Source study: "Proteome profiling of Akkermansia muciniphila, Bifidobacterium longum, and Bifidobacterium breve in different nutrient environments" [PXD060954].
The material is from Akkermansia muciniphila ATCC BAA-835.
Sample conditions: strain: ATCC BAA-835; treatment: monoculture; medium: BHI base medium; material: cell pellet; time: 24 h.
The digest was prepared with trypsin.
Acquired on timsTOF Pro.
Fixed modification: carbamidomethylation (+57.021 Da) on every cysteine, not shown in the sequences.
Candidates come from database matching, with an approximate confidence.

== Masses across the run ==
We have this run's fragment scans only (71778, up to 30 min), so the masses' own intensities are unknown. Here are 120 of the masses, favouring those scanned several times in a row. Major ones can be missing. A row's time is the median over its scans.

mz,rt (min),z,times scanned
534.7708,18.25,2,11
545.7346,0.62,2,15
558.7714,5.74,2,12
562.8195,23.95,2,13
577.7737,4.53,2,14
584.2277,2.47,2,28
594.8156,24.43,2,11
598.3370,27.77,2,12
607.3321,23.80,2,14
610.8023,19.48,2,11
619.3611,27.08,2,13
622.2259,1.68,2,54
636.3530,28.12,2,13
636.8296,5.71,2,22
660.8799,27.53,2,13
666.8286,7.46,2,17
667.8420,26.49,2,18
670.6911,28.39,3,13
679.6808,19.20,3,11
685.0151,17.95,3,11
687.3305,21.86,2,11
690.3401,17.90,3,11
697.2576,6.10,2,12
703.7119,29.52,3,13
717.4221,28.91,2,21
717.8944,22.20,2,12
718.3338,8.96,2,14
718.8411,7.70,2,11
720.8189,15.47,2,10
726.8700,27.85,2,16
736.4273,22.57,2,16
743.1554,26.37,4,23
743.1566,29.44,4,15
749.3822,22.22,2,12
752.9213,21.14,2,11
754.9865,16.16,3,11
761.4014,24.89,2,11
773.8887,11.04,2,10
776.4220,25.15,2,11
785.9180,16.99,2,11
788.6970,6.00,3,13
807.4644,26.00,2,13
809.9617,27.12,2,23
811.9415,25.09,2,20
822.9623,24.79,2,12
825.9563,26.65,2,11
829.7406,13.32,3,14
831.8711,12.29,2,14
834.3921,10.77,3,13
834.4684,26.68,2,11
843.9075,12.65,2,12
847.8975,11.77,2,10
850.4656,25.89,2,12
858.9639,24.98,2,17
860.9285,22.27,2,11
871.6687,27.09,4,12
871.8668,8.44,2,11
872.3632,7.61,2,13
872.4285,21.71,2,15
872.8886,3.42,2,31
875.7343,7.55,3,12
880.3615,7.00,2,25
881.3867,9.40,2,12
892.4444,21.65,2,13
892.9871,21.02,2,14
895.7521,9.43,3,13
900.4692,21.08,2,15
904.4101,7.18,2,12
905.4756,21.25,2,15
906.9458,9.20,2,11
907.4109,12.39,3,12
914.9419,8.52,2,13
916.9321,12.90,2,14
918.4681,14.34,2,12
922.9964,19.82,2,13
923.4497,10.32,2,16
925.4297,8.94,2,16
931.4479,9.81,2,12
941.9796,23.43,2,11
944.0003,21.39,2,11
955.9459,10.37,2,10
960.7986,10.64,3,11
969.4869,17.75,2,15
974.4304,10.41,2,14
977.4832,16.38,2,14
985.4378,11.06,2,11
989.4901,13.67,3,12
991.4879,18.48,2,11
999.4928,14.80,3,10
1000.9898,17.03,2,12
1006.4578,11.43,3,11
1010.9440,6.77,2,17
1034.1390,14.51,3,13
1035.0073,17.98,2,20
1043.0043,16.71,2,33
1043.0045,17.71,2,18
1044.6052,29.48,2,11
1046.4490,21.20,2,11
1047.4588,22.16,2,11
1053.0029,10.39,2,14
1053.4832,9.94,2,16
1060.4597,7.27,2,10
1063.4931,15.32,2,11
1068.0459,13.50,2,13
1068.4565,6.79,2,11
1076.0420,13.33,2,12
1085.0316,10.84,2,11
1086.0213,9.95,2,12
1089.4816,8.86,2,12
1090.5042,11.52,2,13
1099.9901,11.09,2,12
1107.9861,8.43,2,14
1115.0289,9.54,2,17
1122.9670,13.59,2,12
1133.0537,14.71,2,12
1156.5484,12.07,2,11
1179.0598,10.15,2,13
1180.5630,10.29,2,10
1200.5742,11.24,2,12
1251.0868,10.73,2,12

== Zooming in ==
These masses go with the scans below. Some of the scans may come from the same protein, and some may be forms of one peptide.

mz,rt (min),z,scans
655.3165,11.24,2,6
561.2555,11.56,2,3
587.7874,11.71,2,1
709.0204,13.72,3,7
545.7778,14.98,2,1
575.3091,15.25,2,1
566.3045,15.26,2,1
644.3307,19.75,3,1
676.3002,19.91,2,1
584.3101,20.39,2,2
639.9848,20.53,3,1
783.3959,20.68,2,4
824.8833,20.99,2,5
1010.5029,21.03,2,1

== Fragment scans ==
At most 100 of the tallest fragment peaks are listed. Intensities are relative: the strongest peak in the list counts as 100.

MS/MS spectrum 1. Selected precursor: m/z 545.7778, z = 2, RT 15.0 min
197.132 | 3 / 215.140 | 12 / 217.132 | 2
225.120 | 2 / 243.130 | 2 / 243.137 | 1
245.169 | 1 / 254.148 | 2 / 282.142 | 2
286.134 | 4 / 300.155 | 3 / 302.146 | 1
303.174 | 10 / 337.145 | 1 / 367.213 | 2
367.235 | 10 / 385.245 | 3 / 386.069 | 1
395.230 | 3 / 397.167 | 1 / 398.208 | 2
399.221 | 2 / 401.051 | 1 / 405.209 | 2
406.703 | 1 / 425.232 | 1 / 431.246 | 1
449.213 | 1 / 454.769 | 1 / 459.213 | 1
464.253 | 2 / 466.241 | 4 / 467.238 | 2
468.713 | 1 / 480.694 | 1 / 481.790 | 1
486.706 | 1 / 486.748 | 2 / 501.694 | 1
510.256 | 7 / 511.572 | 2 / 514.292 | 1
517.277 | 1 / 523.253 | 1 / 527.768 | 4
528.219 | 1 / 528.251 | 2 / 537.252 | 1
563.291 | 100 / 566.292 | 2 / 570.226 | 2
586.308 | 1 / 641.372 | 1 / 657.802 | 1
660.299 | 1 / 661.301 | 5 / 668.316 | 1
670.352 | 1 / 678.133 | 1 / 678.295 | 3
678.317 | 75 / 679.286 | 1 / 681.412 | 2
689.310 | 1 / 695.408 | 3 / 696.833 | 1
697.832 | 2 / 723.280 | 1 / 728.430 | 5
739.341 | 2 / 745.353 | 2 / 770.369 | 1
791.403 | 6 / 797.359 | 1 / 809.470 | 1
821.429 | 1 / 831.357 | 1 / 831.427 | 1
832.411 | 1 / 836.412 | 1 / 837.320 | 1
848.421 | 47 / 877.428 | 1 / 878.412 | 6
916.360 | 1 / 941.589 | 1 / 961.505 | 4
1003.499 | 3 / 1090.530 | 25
Peptide call: ELGIDPYGAR
Estimated probability: 0.99
Source protein: Lysine--tRNA ligase (lysS, B2UQ97)
Peaks accounted for: y3 +GAR = 303.174; y4 +Y = 466.241; y5 +P = 563.291; y6 +D = 678.317; y7 +I = 791.403; y8 +G = 848.421; y9 +L = 961.505; b3 +ELG = 300.155; y4-NH3 = 449.213; y6-H2O = 660.299; b2-H2O = 225.120; b3-H2O = 282.142; b4-H2O = 395.230; b5-H2O = 510.256; b7-H2O = 770.369; a2 = 215.140; LGID internal = 399.221

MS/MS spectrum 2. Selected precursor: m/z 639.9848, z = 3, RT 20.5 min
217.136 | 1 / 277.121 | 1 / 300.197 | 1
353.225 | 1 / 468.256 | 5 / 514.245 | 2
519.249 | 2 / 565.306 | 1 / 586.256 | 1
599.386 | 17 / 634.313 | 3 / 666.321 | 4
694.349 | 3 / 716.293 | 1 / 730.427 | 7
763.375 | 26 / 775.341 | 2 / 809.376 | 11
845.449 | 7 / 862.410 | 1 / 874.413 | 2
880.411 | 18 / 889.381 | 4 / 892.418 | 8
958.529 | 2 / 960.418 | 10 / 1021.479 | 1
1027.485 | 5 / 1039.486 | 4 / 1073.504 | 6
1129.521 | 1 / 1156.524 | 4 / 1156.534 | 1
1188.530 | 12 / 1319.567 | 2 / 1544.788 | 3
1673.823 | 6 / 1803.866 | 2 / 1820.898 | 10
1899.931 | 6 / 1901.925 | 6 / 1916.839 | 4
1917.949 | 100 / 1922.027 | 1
Peptide call: PFETYHNALDMPLTLR
Estimated probability: 0.99
Source protein: Lysine--tRNA ligase (lysS, B2UQ97)
Peaks accounted for: y5 = 599.386; y5²⁺ = 300.197; y6 +M = 730.427; y7 +D = 845.449; y8 +L = 958.529; y13 = 1544.788; y14 +E = 1673.823; y15 +F = 1820.898; b6 = 775.341; b7 +N = 889.381; b8 +A = 960.418; b9 +L = 1073.504; b10 +D = 1188.530; b11 +M = 1319.567; y15-NH3 = 1803.866; b10-NH3²⁺ = 586.256; precursor-NH3³⁺ = 634.313; precursor = 1917.949

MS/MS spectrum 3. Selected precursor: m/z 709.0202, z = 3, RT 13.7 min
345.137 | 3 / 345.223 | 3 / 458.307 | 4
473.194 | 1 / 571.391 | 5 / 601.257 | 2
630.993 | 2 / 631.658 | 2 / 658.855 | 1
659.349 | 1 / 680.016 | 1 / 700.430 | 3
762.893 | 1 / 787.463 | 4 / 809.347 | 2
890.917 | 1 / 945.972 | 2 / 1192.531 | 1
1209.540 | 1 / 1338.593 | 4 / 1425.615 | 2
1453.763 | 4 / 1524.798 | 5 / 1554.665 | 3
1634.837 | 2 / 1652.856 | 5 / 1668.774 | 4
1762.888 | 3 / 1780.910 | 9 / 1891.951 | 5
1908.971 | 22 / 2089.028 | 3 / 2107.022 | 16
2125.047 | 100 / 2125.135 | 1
Peptide call: SEQQQAHPTTTESELIAVR
Estimated probability: 0.99
Source protein: Lysine--tRNA ligase (lysS, B2UQ97)
Peaks accounted for: y3 +AVR = 345.223; y4 +I = 458.307; y5 +L = 571.391; y6 +E = 700.430; y7 +S = 787.463; y12²⁺ = 658.855; y13 +H = 1453.763; y14 +A = 1524.798; y14²⁺ = 762.893; y15 +Q = 1652.856; y16 +Q = 1780.910; y17 +Q = 1908.971; b3 +SEQ = 345.137; b4 +Q = 473.194; b5 +Q = 601.257; b7 +AH = 809.347; b11 = 1209.540; b12 +E = 1338.593; b13 +S = 1425.615; b14 +E = 1554.665; b16²⁺ +LI = 890.917; y15-H2O = 1634.837; y16-H2O = 1762.888; y17-NH3 = 1891.951; y17-H2O²⁺ = 945.972; b11-NH3 = 1192.531; precursor = 2125.047

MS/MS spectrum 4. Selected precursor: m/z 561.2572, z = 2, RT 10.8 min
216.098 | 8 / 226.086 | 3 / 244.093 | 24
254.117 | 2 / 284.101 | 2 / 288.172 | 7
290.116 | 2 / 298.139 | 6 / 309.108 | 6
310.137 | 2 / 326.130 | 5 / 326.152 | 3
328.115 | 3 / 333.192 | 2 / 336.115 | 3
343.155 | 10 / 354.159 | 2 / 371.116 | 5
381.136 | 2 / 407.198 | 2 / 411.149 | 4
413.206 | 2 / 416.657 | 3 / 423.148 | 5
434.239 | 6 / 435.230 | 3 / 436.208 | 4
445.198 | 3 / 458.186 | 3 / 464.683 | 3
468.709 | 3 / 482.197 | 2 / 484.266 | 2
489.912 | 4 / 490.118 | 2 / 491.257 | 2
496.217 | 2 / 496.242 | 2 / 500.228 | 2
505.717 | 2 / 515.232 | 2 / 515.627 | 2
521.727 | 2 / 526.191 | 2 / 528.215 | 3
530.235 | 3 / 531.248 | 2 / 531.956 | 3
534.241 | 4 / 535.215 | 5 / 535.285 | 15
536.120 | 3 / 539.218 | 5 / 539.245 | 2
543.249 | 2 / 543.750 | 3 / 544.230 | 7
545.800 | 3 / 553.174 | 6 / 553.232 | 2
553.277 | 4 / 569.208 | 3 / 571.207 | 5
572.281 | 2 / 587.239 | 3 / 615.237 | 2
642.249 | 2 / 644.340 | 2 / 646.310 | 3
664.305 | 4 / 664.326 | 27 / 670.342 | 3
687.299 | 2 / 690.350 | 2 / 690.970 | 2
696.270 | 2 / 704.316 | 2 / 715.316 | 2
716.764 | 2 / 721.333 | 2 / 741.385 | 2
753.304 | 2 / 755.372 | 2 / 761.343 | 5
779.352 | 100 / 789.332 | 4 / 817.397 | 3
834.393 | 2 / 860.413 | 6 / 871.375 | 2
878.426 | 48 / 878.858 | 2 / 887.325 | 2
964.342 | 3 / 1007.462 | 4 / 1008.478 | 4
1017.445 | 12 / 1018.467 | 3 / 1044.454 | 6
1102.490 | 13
Peptide call: NEVDETTWK
Estimated probability: 0.99
Source protein: Lysine--tRNA ligase (lysS, B2UQ97)
Peaks accounted for: y2 +WK = 333.192; y3 +T = 434.239; y4 +T = 535.285; y5 +E = 664.326; y6 +D = 779.352; y7 +V = 878.426; y8 +E = 1007.462; b2 +NE = 244.093; b3 +V = 343.155; b4 +D = 458.186; b5 +E = 587.239; b7 +TT = 789.332; y5-H2O = 646.310; y6-H2O = 761.343; y7-H2O = 860.413; b2-H2O = 226.086; b3-NH3 = 326.130; a2 = 216.098

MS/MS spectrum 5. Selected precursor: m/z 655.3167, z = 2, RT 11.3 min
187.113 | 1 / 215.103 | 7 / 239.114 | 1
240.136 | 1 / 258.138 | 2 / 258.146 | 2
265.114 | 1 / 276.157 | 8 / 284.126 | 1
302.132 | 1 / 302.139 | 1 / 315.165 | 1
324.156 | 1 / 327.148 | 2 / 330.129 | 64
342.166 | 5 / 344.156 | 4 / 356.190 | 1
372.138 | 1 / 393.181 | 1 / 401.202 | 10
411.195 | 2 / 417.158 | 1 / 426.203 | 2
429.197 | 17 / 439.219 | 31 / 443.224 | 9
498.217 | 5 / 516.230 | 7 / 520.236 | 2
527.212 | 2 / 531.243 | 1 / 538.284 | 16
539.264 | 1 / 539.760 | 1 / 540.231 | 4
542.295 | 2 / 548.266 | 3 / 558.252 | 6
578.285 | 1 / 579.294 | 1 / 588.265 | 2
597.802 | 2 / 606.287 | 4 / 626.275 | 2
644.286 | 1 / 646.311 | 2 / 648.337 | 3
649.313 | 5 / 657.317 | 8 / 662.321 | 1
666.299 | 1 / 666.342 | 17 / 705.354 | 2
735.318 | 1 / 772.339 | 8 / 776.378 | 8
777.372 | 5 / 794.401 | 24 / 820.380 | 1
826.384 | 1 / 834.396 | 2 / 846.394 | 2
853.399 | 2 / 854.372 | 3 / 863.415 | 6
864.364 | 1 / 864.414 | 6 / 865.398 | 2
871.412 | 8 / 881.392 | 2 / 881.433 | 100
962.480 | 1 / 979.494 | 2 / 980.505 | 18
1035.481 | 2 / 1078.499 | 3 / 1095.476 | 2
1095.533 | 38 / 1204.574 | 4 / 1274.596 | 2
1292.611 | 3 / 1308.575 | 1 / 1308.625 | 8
Peptide call: DVDVSQQVYEK
Estimated probability: 0.99
Source protein: Lysine--tRNA ligase (lysS, B2UQ97)
Peaks accounted for: y2 +EK = 276.157; y3 +Y = 439.219; y4 +V = 538.284; y5 +Q = 666.342; y6 +Q = 794.401; y7 +S = 881.433; y8 +V = 980.505; y9 +D = 1095.533; y9²⁺ = 548.266; y10²⁺ +V = 597.802; b2 +DV = 215.103; b3 +D = 330.129; b4 +V = 429.197; b5 +S = 516.230; b6 +Q = 644.286; b7 +Q = 772.339; b8 +V = 871.412; y2-H2O = 258.146; y5-H2O = 648.337; y5-NH3 = 649.313; y6-NH3 = 777.372; y7-H2O = 863.415; y7-NH3 = 864.414; y8-H2O = 962.480; y9-NH3 = 1078.499; y9-H2O²⁺ = 539.264; y9-NH3²⁺ = 539.760; b5-H2O = 498.217; b6-H2O = 626.275; b8-H2O = 853.399; a3 = 302.132; a4 = 401.202; precursor-H2O²⁺ = 646.311; VSQ internal = 315.165; SQQ internal = 344.156; QQV internal = 356.190; VSQQ internal = 443.224; QVYE internal = 520.236

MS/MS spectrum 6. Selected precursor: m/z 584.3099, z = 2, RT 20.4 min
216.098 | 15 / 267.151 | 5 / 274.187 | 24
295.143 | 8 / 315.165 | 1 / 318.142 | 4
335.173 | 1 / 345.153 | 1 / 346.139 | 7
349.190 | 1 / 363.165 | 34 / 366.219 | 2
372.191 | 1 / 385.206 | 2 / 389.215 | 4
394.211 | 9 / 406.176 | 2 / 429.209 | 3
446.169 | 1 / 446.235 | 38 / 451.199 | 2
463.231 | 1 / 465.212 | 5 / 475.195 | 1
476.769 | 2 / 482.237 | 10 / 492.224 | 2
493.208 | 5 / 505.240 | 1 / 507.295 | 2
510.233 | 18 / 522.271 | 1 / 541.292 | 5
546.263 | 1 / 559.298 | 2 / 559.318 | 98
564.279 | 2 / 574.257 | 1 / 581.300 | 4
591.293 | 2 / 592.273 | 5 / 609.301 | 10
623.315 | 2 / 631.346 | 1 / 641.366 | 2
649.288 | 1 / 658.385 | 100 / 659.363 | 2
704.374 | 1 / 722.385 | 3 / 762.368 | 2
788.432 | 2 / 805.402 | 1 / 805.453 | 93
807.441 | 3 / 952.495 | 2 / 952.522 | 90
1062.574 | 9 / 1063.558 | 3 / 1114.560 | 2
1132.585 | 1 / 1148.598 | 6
Peptide call: SQFFVIGDVR
Estimated probability: 0.99
Source protein: Lysine--tRNA ligase (lysS, B2UQ97)
Peaks accounted for: y2 +VR = 274.187; y3 +D = 389.215; y4 +G = 446.235; y5 +I = 559.318; y6 +V = 658.385; y7 +F = 805.453; y8 +F = 952.522; y8²⁺ = 476.769; b2 +SQ = 216.098; b3 +F = 363.165; b4 +F = 510.233; b5 +V = 609.301; b6 +I = 722.385; y4-NH3 = 429.209; y6-NH3 = 641.366; y7-NH3 = 788.432; y9-H2O = 1062.574; y9-NH3 = 1063.558; b3-H2O = 345.153; b3-NH3 = 346.139; b4-H2O = 492.224; b4-NH3 = 493.208; b5-H2O = 591.293; b5-NH3 = 592.273; b6-H2O = 704.374; a3 = 335.173; a4 = 482.237; FF-CO internal = 267.151; FF internal = 295.143; VIGD internal = 385.206; FFV internal = 394.211; FFVI internal = 507.295; QFFV internal = 522.271

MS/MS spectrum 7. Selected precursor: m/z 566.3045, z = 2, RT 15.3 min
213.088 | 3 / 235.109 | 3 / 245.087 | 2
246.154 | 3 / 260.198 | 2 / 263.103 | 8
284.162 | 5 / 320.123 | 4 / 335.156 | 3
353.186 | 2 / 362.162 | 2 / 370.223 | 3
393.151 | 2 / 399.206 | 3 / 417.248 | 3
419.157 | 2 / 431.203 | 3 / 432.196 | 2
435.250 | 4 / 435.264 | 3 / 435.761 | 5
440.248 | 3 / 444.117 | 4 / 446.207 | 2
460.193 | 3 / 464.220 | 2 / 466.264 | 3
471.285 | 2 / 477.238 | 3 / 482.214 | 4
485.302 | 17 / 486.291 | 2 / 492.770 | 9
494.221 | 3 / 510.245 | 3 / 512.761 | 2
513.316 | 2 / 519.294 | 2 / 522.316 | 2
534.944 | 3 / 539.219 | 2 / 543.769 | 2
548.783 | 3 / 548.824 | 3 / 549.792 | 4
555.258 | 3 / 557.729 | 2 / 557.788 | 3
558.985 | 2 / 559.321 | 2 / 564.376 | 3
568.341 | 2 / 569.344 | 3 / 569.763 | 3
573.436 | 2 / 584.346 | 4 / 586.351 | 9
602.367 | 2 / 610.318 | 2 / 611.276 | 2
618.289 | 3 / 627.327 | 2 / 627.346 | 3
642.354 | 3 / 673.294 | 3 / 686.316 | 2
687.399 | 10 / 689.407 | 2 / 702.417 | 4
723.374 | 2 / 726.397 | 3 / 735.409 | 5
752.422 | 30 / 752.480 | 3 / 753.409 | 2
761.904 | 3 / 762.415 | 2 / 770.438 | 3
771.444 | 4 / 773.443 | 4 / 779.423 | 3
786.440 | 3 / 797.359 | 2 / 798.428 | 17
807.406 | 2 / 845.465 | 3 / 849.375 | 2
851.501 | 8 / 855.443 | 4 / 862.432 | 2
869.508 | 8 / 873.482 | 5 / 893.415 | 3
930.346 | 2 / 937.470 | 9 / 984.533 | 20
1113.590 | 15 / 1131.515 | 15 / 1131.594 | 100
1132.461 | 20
Peptide call: FDVT[Dehydrated]TTPAGLK
Estimated probability: 0.90
Source protein: Lysine--tRNA ligase (lysS, B2UQ97)
Peaks accounted for: y2 +LK = 260.198; y5 +PAG = 485.302; y6 +T = 586.351; y7 +T = 687.399; y8 +T[Dehydrated] = 770.438; y9 +V = 869.508; y9²⁺ = 435.264; y10 +D = 984.533; y10²⁺ = 492.770; b2 +FD = 263.103; y6-H2O = 568.341; y8-H2O = 752.422; y8-NH3 = 753.409; y9-H2O = 851.501; b2-H2O = 245.087; a2 = 235.109; precursor-NH3²⁺ = 557.788; precursor = 1131.594

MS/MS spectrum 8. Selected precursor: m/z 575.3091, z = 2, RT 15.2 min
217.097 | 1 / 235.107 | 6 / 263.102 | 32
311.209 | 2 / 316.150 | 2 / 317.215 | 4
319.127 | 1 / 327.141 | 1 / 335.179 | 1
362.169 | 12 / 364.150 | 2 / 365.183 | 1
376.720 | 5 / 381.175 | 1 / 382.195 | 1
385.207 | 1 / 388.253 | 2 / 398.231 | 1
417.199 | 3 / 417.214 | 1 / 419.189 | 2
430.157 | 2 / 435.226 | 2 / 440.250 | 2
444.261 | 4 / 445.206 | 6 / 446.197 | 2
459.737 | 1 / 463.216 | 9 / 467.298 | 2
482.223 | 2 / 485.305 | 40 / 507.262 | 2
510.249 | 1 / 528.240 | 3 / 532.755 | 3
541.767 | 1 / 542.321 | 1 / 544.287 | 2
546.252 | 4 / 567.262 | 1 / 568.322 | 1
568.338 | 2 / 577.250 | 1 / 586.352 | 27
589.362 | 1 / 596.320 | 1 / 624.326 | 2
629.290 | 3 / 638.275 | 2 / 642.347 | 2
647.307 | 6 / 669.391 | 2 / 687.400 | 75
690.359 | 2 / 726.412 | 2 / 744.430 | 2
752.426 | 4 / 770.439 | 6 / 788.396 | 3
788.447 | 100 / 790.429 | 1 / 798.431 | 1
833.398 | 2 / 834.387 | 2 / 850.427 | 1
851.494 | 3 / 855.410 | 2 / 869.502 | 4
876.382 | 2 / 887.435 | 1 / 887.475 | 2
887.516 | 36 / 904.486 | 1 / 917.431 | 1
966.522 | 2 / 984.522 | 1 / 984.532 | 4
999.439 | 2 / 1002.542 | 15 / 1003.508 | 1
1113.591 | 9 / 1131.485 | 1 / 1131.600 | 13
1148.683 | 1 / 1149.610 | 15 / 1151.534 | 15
Against scan 7, the neutral mass is about 18.01 Da heavier. Recurring here: scan 7's b2, y5, y6 and y7. Moved by the same mass, divided by the ion's charge: that scan's y8 to 788.447, y9 to 887.516, y9²⁺ to 444.261, y10 to 1002.542.
Peptide call: FDVTTTPAGLK
Estimated probability: 0.99
Source protein: Lysine--tRNA ligase (lysS, B2UQ97)
Peaks accounted for: y3 +GLK = 317.215; y4 +A = 388.253; y5 +P = 485.305; y6 +T = 586.352; y7 +T = 687.400; y8 +T = 788.447; y9 +V = 887.516; y9²⁺ = 444.261; y10 +D = 1002.542; b2 +FD = 263.102; b3 +V = 362.169; b4 +T = 463.216; b8 = 833.398; b10 +GL = 1003.508; y6-H2O = 568.338; y7-H2O = 669.391; y8-H2O = 770.439; y9-H2O = 869.502; y10-H2O = 984.532; b4-H2O = 445.206; b5-H2O = 546.252; a2 = 235.107; precursor = 1149.610; DVT internal = 316.150; DVTT internal = 417.199

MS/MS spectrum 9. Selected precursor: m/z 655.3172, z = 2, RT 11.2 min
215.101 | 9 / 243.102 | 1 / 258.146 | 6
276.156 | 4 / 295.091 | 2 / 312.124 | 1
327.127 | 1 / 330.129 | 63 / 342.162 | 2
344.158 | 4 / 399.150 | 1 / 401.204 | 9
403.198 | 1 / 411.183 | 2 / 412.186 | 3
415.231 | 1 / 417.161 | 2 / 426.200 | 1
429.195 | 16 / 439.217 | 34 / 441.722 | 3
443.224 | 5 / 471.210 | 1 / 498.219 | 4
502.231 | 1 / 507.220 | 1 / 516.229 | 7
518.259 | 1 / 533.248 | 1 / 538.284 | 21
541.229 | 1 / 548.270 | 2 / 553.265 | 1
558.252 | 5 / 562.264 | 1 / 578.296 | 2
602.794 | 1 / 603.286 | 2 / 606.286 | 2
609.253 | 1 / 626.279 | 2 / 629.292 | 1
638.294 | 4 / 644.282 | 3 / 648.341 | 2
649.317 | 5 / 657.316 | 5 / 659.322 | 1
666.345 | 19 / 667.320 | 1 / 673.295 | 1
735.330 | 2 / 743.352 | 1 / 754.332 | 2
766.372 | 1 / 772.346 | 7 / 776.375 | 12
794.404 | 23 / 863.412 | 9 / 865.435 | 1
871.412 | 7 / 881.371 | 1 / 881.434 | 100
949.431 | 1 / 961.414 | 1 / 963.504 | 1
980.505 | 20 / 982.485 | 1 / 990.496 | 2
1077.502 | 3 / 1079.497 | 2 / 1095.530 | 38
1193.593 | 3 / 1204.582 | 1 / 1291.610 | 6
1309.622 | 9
The same precursor as scan 5 and at about the same time. Recurring here: that scan's y3, y4, y5, y6, y7, y8, y9 and y9²⁺.
Peptide call: DVDVSQQVYEK
Estimated probability: 0.99
Source protein: Lysine--tRNA ligase (lysS, B2UQ97)
Peaks accounted for: y2 +EK = 276.156; y3 +Y = 439.217; y4 +V = 538.284; y5 +Q = 666.345; y6 +Q = 794.404; y7 +S = 881.434; y8 +V = 980.505; y9 +D = 1095.530; y9²⁺ = 548.270; b2 +DV = 215.101; b3 +D = 330.129; b4 +V = 429.195; b5 +S = 516.229; b6 +Q = 644.282; b7 +Q = 772.346; b8 +V = 871.412; y2-H2O = 258.146; y5-H2O = 648.341; y5-NH3 = 649.317; b4-H2O = 411.183; b5-H2O = 498.219; b6-H2O = 626.279; b7-H2O = 754.332; a4 = 401.204; precursor = 1309.622; SQQ internal = 344.158; VSQQ internal = 443.224

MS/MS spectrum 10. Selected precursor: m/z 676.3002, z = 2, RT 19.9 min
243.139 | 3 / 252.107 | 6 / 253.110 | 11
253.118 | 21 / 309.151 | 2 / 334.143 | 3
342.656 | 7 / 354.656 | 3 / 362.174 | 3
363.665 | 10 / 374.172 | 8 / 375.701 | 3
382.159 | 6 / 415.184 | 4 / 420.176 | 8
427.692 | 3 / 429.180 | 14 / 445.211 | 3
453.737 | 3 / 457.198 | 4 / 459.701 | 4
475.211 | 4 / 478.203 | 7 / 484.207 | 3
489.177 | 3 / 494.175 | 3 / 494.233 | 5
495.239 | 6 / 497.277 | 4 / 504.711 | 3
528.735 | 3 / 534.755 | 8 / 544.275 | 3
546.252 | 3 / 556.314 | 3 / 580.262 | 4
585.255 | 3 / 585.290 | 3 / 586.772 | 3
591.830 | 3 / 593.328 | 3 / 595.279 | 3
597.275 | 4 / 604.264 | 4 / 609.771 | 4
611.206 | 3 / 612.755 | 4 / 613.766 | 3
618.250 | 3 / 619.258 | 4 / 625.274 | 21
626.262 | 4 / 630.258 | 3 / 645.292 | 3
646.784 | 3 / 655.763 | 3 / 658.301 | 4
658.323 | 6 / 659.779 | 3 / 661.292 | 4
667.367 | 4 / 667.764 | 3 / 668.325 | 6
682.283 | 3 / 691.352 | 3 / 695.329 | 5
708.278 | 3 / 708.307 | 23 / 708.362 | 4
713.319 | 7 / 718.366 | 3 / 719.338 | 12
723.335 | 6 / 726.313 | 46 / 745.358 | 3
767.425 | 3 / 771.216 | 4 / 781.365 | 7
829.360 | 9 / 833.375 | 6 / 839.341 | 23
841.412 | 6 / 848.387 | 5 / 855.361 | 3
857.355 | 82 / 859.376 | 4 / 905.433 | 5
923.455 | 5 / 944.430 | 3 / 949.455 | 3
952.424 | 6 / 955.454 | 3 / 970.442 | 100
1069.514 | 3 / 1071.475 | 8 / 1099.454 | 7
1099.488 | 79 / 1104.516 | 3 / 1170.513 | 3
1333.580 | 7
Peptide call: HNPEFTMLEAY
Estimated probability: 0.99
Source protein: Lysine--tRNA ligase (lysS, B2UQ97)
Peaks accounted for: y2 +AY = 253.118; y3 +E = 382.159; y4 +L = 495.239; b2 +HN = 252.107; b4 +PE = 478.203; b5 +F = 625.274; b6 +T = 726.313; b6²⁺ = 363.665; b7 +M = 857.355; b7²⁺ = 429.180; b8 +L = 970.442; b9 +E = 1099.488; b10 +A = 1170.513; b6-H2O = 708.307; b6-H2O²⁺ = 354.656; b7-H2O = 839.341; b7-H2O²⁺ = 420.176; b8-H2O = 952.424; a5 = 597.275; a7 = 829.360; MLE internal = 374.172; MLEA internal = 445.211; PEFTML internal = 719.338

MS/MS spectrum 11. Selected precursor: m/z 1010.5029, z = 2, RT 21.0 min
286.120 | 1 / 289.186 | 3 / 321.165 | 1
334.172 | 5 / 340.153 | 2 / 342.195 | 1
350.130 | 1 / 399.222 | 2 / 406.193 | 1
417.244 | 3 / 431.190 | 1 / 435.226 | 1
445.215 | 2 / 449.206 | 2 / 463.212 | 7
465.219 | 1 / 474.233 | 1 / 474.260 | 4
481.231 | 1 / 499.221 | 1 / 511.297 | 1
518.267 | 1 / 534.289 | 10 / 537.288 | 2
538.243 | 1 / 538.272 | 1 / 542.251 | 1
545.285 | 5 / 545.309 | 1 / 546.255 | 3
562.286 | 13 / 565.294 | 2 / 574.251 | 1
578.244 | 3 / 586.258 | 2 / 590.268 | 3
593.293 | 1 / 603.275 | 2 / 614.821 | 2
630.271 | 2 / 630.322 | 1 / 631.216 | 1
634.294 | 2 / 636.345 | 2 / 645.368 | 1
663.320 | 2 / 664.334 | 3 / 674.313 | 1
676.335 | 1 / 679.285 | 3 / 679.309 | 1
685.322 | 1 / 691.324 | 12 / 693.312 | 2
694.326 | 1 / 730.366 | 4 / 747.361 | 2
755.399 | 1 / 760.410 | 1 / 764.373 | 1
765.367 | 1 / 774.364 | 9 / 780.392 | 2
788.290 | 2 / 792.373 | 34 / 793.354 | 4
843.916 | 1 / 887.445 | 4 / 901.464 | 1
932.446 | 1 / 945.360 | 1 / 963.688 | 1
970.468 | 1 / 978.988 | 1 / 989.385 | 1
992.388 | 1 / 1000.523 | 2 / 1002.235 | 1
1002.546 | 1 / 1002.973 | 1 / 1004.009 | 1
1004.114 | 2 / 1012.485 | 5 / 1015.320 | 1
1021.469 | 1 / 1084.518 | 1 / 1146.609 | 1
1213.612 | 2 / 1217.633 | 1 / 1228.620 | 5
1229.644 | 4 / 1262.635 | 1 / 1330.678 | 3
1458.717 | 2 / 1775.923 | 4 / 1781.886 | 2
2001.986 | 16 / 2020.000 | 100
Peptide call: GYLEVETPMLQDVAGGAAAK
Estimated probability: 0.98
Source protein: Lysine--tRNA ligase (lysS, B2UQ97)
Peaks accounted for: y3 +AAK = 289.186; y5 +GA = 417.244; y6 +G = 474.260; y7 +A = 545.309; y10 +QDV = 887.445; y11 +L = 1000.523; y13 +PM = 1228.620; y13²⁺ = 614.821; y15 +ET = 1458.717; y17²⁺ +EV = 843.916; b3 +GYL = 334.172; b4 +E = 463.212; b5 +V = 562.286; b6 +E = 691.324; b7 +T = 792.373; y10-H2O²⁺ = 435.226; y18-H2O = 1781.886; b4-H2O = 445.215; b7-H2O = 774.364; a5 = 534.289; a7 = 764.373; precursor = 2020.000; YLE internal = 406.193

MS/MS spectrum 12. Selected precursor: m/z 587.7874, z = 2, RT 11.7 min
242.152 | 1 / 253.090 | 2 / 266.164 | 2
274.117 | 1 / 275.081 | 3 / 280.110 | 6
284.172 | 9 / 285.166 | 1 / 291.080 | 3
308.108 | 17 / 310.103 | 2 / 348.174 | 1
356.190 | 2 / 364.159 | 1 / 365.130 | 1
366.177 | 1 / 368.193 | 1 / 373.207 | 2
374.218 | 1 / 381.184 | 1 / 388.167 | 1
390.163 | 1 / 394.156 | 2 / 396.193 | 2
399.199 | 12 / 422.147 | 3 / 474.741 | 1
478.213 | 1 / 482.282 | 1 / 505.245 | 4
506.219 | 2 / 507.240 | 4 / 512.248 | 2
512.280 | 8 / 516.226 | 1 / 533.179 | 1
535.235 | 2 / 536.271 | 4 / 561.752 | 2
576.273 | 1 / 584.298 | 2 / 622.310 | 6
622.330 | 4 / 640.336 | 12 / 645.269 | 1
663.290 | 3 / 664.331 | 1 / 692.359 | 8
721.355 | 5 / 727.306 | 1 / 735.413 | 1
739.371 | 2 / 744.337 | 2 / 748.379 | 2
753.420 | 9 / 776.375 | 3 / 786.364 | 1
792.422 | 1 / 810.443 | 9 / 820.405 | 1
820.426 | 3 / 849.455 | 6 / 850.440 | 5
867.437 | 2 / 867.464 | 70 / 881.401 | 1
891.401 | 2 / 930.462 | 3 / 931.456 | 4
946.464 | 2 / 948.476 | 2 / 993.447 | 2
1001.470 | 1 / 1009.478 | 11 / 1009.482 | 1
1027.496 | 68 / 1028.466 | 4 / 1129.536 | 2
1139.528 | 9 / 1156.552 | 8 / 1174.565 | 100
Peptide call: FCGGLQIDHK
Estimated probability: 0.99
Source protein: Lysine--tRNA ligase (lysS, B2UQ97)
Peaks accounted for: y2 +HK = 284.172; y3 +D = 399.199; y4 +I = 512.280; y5 +Q = 640.336; y6 +L = 753.420; y7 +G = 810.443; y8 +G = 867.464; y9 +C = 1027.496; b2 +FC = 308.108; b3 +G = 365.130; b4 +G = 422.147; b5 +L = 535.235; b6 +Q = 663.290; b7 +I = 776.375; b8 +D = 891.401; b9 +H = 1028.466; y3-H2O = 381.184; y5-H2O = 622.330; y6-H2O = 735.413; y7-H2O = 792.422; y8-H2O = 849.455; y8-NH3 = 850.440; y9-H2O = 1009.482; y9-H2O²⁺ = 505.245; b6-H2O = 645.269; b9-NH3²⁺ = 506.219; a2 = 280.110; a4 = 394.156; a5 = 507.240; a7 = 748.379; precursor = 1174.565; LQ internal = 242.152; DH internal = 253.090; CGG internal = 275.081; GGLQ internal = 356.190; IDH internal = 366.177; CGGL internal = 388.167
Probably co-isolated: LIQQGVYPEK (2+), giving y3 = 373.207; y4 = 536.271; y6 = 692.359; y8 = 948.476

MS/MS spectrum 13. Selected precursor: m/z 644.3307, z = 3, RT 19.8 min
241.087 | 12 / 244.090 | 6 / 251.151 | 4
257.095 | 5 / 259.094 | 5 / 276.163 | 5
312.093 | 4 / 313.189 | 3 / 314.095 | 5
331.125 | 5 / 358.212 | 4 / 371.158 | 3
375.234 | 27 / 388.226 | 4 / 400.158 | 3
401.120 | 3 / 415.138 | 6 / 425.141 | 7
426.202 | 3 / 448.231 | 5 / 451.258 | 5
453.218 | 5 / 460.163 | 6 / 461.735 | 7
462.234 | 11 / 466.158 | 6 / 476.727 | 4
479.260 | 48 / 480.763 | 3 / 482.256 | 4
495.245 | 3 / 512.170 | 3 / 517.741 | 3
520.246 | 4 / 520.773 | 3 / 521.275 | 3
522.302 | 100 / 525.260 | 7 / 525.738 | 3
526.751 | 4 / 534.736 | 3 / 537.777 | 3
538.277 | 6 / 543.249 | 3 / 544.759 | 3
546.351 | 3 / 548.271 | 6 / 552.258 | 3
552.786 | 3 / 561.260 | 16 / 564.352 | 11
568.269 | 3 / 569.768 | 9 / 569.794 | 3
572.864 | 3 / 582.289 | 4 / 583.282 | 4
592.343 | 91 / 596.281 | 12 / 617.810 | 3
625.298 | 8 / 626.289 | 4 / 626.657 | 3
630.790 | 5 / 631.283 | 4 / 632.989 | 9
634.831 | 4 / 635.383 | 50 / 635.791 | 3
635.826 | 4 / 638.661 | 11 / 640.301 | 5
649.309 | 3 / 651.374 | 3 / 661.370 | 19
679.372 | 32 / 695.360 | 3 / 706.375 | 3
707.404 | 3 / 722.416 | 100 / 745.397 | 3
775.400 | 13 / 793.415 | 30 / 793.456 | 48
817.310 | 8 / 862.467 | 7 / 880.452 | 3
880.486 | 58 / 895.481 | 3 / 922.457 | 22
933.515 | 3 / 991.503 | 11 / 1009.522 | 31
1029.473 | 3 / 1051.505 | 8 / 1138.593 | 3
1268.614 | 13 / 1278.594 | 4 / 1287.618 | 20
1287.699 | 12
Peptide call: HLDLISNEESASLFVTR
Estimated probability: 0.99
Source protein: Lysine--tRNA ligase (lysS, B2UQ97)
Peaks accounted for: y2 +TR = 276.163; y3 +V = 375.234; y4 +F = 522.302; y5 +L = 635.383; y6 +S = 722.416; y7 +A = 793.456; y8 +S = 880.486; y9 +E = 1009.522; y10 +E = 1138.593; y10²⁺ = 569.794; b2 +HL = 251.151; b4 +DL = 479.260; b5 +I = 592.343; b6 +S = 679.372; b7 +N = 793.415; b8 +E = 922.457; b8²⁺ = 461.735; b9 +E = 1051.505; b10²⁺ +S = 569.768; y3-NH3 = 358.212; y7-H2O²⁺ = 388.226; y8-H2O = 862.467; y9-H2O = 991.503; y11-H2O²⁺ = 617.810; b6-H2O = 661.370; b7-H2O = 775.400; b8-NH3²⁺ = 453.218; b9-NH3²⁺ = 517.741; b10-NH3²⁺ = 561.260; b11-H2O²⁺ = 596.281; b12-H2O = 1278.594; b12-NH3²⁺ = 640.301; a5 = 564.352; precursor-NH3³⁺ = 638.661; NE internal = 244.090; EE internal = 259.094; SNE internal = 331.125; SNEE internal = 460.163

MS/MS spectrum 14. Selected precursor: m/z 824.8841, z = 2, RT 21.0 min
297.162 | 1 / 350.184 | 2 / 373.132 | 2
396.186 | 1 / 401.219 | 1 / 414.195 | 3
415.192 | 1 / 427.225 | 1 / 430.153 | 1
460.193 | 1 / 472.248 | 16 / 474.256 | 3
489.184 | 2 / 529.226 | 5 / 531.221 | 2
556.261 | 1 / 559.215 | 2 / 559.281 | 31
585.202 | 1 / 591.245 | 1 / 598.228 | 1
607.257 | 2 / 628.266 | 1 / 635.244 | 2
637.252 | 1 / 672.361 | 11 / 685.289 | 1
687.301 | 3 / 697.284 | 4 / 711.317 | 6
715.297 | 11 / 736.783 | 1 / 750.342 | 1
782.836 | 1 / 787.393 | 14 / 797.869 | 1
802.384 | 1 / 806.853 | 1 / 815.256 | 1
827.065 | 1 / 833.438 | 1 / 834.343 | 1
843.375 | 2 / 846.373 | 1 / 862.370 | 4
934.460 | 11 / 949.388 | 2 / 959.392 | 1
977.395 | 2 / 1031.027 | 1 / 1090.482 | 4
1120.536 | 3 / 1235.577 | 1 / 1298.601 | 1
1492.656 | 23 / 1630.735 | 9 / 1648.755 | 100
Peptide call: GVAGEDWFDISPEAR
Estimated probability: 0.99
Source protein: Lysine--tRNA ligase (lysS, B2UQ97)
Peaks accounted for: y4 = 472.248; y5 +S = 559.281; y6 +I = 672.361; y7 +D = 787.393; y8 +F = 934.460; y9 +W = 1120.536; y10 +D = 1235.577; y12²⁺ +GE = 711.317; y13 +A = 1492.656; b5 = 414.195; b6 +D = 529.226; b7 +W = 715.297; b8 +F = 862.370; b9 +D = 977.395; b10 +I = 1090.482; b5-H2O = 396.186; b7-H2O = 697.284; b9-H2O = 959.392; precursor = 1648.755; AGED internal = 373.132

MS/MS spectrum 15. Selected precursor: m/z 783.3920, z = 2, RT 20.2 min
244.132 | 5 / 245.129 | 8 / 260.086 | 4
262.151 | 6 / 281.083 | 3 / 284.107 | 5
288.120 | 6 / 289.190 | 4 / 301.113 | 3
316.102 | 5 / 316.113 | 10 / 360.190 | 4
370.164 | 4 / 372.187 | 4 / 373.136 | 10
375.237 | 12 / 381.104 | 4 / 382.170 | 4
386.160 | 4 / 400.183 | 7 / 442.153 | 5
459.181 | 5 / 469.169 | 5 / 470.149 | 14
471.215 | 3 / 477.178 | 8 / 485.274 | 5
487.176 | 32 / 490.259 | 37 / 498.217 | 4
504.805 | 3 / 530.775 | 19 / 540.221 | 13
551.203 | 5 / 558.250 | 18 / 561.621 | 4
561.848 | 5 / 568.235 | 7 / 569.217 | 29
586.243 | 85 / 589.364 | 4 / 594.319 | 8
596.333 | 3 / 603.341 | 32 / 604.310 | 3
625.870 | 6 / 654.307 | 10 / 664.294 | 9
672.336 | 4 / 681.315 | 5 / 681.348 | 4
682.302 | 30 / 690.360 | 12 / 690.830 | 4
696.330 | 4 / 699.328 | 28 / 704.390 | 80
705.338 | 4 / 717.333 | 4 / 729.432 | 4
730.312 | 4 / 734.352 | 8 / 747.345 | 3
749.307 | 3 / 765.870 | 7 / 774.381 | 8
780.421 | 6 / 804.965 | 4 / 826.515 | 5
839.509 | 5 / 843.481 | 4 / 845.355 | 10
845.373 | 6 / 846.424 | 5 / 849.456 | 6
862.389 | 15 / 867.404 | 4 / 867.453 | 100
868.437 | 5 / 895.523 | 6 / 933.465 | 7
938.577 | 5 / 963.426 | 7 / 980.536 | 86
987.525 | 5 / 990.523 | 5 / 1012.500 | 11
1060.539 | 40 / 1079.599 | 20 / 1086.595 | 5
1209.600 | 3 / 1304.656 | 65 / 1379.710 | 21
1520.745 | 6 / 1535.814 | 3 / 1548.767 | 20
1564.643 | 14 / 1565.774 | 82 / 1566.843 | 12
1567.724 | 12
Peptide call: DAEGNVLYTIDLSR
Estimated probability: 0.99
Source protein: Lysine--tRNA ligase (lysS, B2UQ97)
Peaks accounted for: y2 +SR = 262.151; y3 +L = 375.237; y4 +D = 490.259; y5 +I = 603.341; y6 +T = 704.390; y7 +Y = 867.453; y8 +L = 980.536; y9 +V = 1079.599; y12 +EGN = 1379.710; y12²⁺ = 690.360; b3 +DAE = 316.113; b4 +G = 373.136; b5 +N = 487.176; b6 +V = 586.243; b7 +L = 699.328; b8 +Y = 862.389; b9 +T = 963.426; y12-H2O²⁺ = 681.348; b5-H2O = 469.169; b5-NH3 = 470.149; b6-H2O = 568.235; b6-NH3 = 569.217; b7-H2O = 681.315; b7-NH3 = 682.302; b8-NH3 = 845.373; a3 = 288.120; a5 = 459.181; a6 = 558.250; precursor-H2O²⁺ = 774.381; precursor = 1565.774; EGN internal = 301.113; EGNV internal = 400.183

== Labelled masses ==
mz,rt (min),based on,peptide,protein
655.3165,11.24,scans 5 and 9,DVDVSQQVYEK,lysS
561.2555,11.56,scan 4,NEVDETTWK,lysS
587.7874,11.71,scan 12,FCGGLQIDHK,lysS
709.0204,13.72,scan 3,SEQQQAHPTTTESELIAVR,lysS
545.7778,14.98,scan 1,ELGIDPYGAR,lysS
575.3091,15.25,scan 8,FDVTTTPAGLK,lysS
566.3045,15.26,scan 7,FDVT[Dehydrated]TTPAGLK,lysS
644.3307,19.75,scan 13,HLDLISNEESASLFVTR,lysS
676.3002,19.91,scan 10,HNPEFTMLEAY,lysS
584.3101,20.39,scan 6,SQFFVIGDVR,lysS
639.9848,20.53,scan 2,PFETYHNALDMPLTLR,lysS
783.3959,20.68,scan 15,DAEGNVLYTIDLSR,lysS
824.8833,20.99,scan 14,GVAGEDWFDISPEAR,lysS
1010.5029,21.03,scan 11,GYLEVETPMLQDVAGGAAAK,lysS

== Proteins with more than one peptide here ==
- Scans 1, 2, 3, 4, 5, 6, 7, 8, 9, 10, 11, 12, 13, 14 and 15: 13 peptides of Lysine--tRNA ligase (lysS, B2UQ97). These scans cover residues 2-20, 29-49, 73-82, 92-100, 160-176, 191-226, 260-270, 294-317, 330-344 and 361-371 of its 493 residues.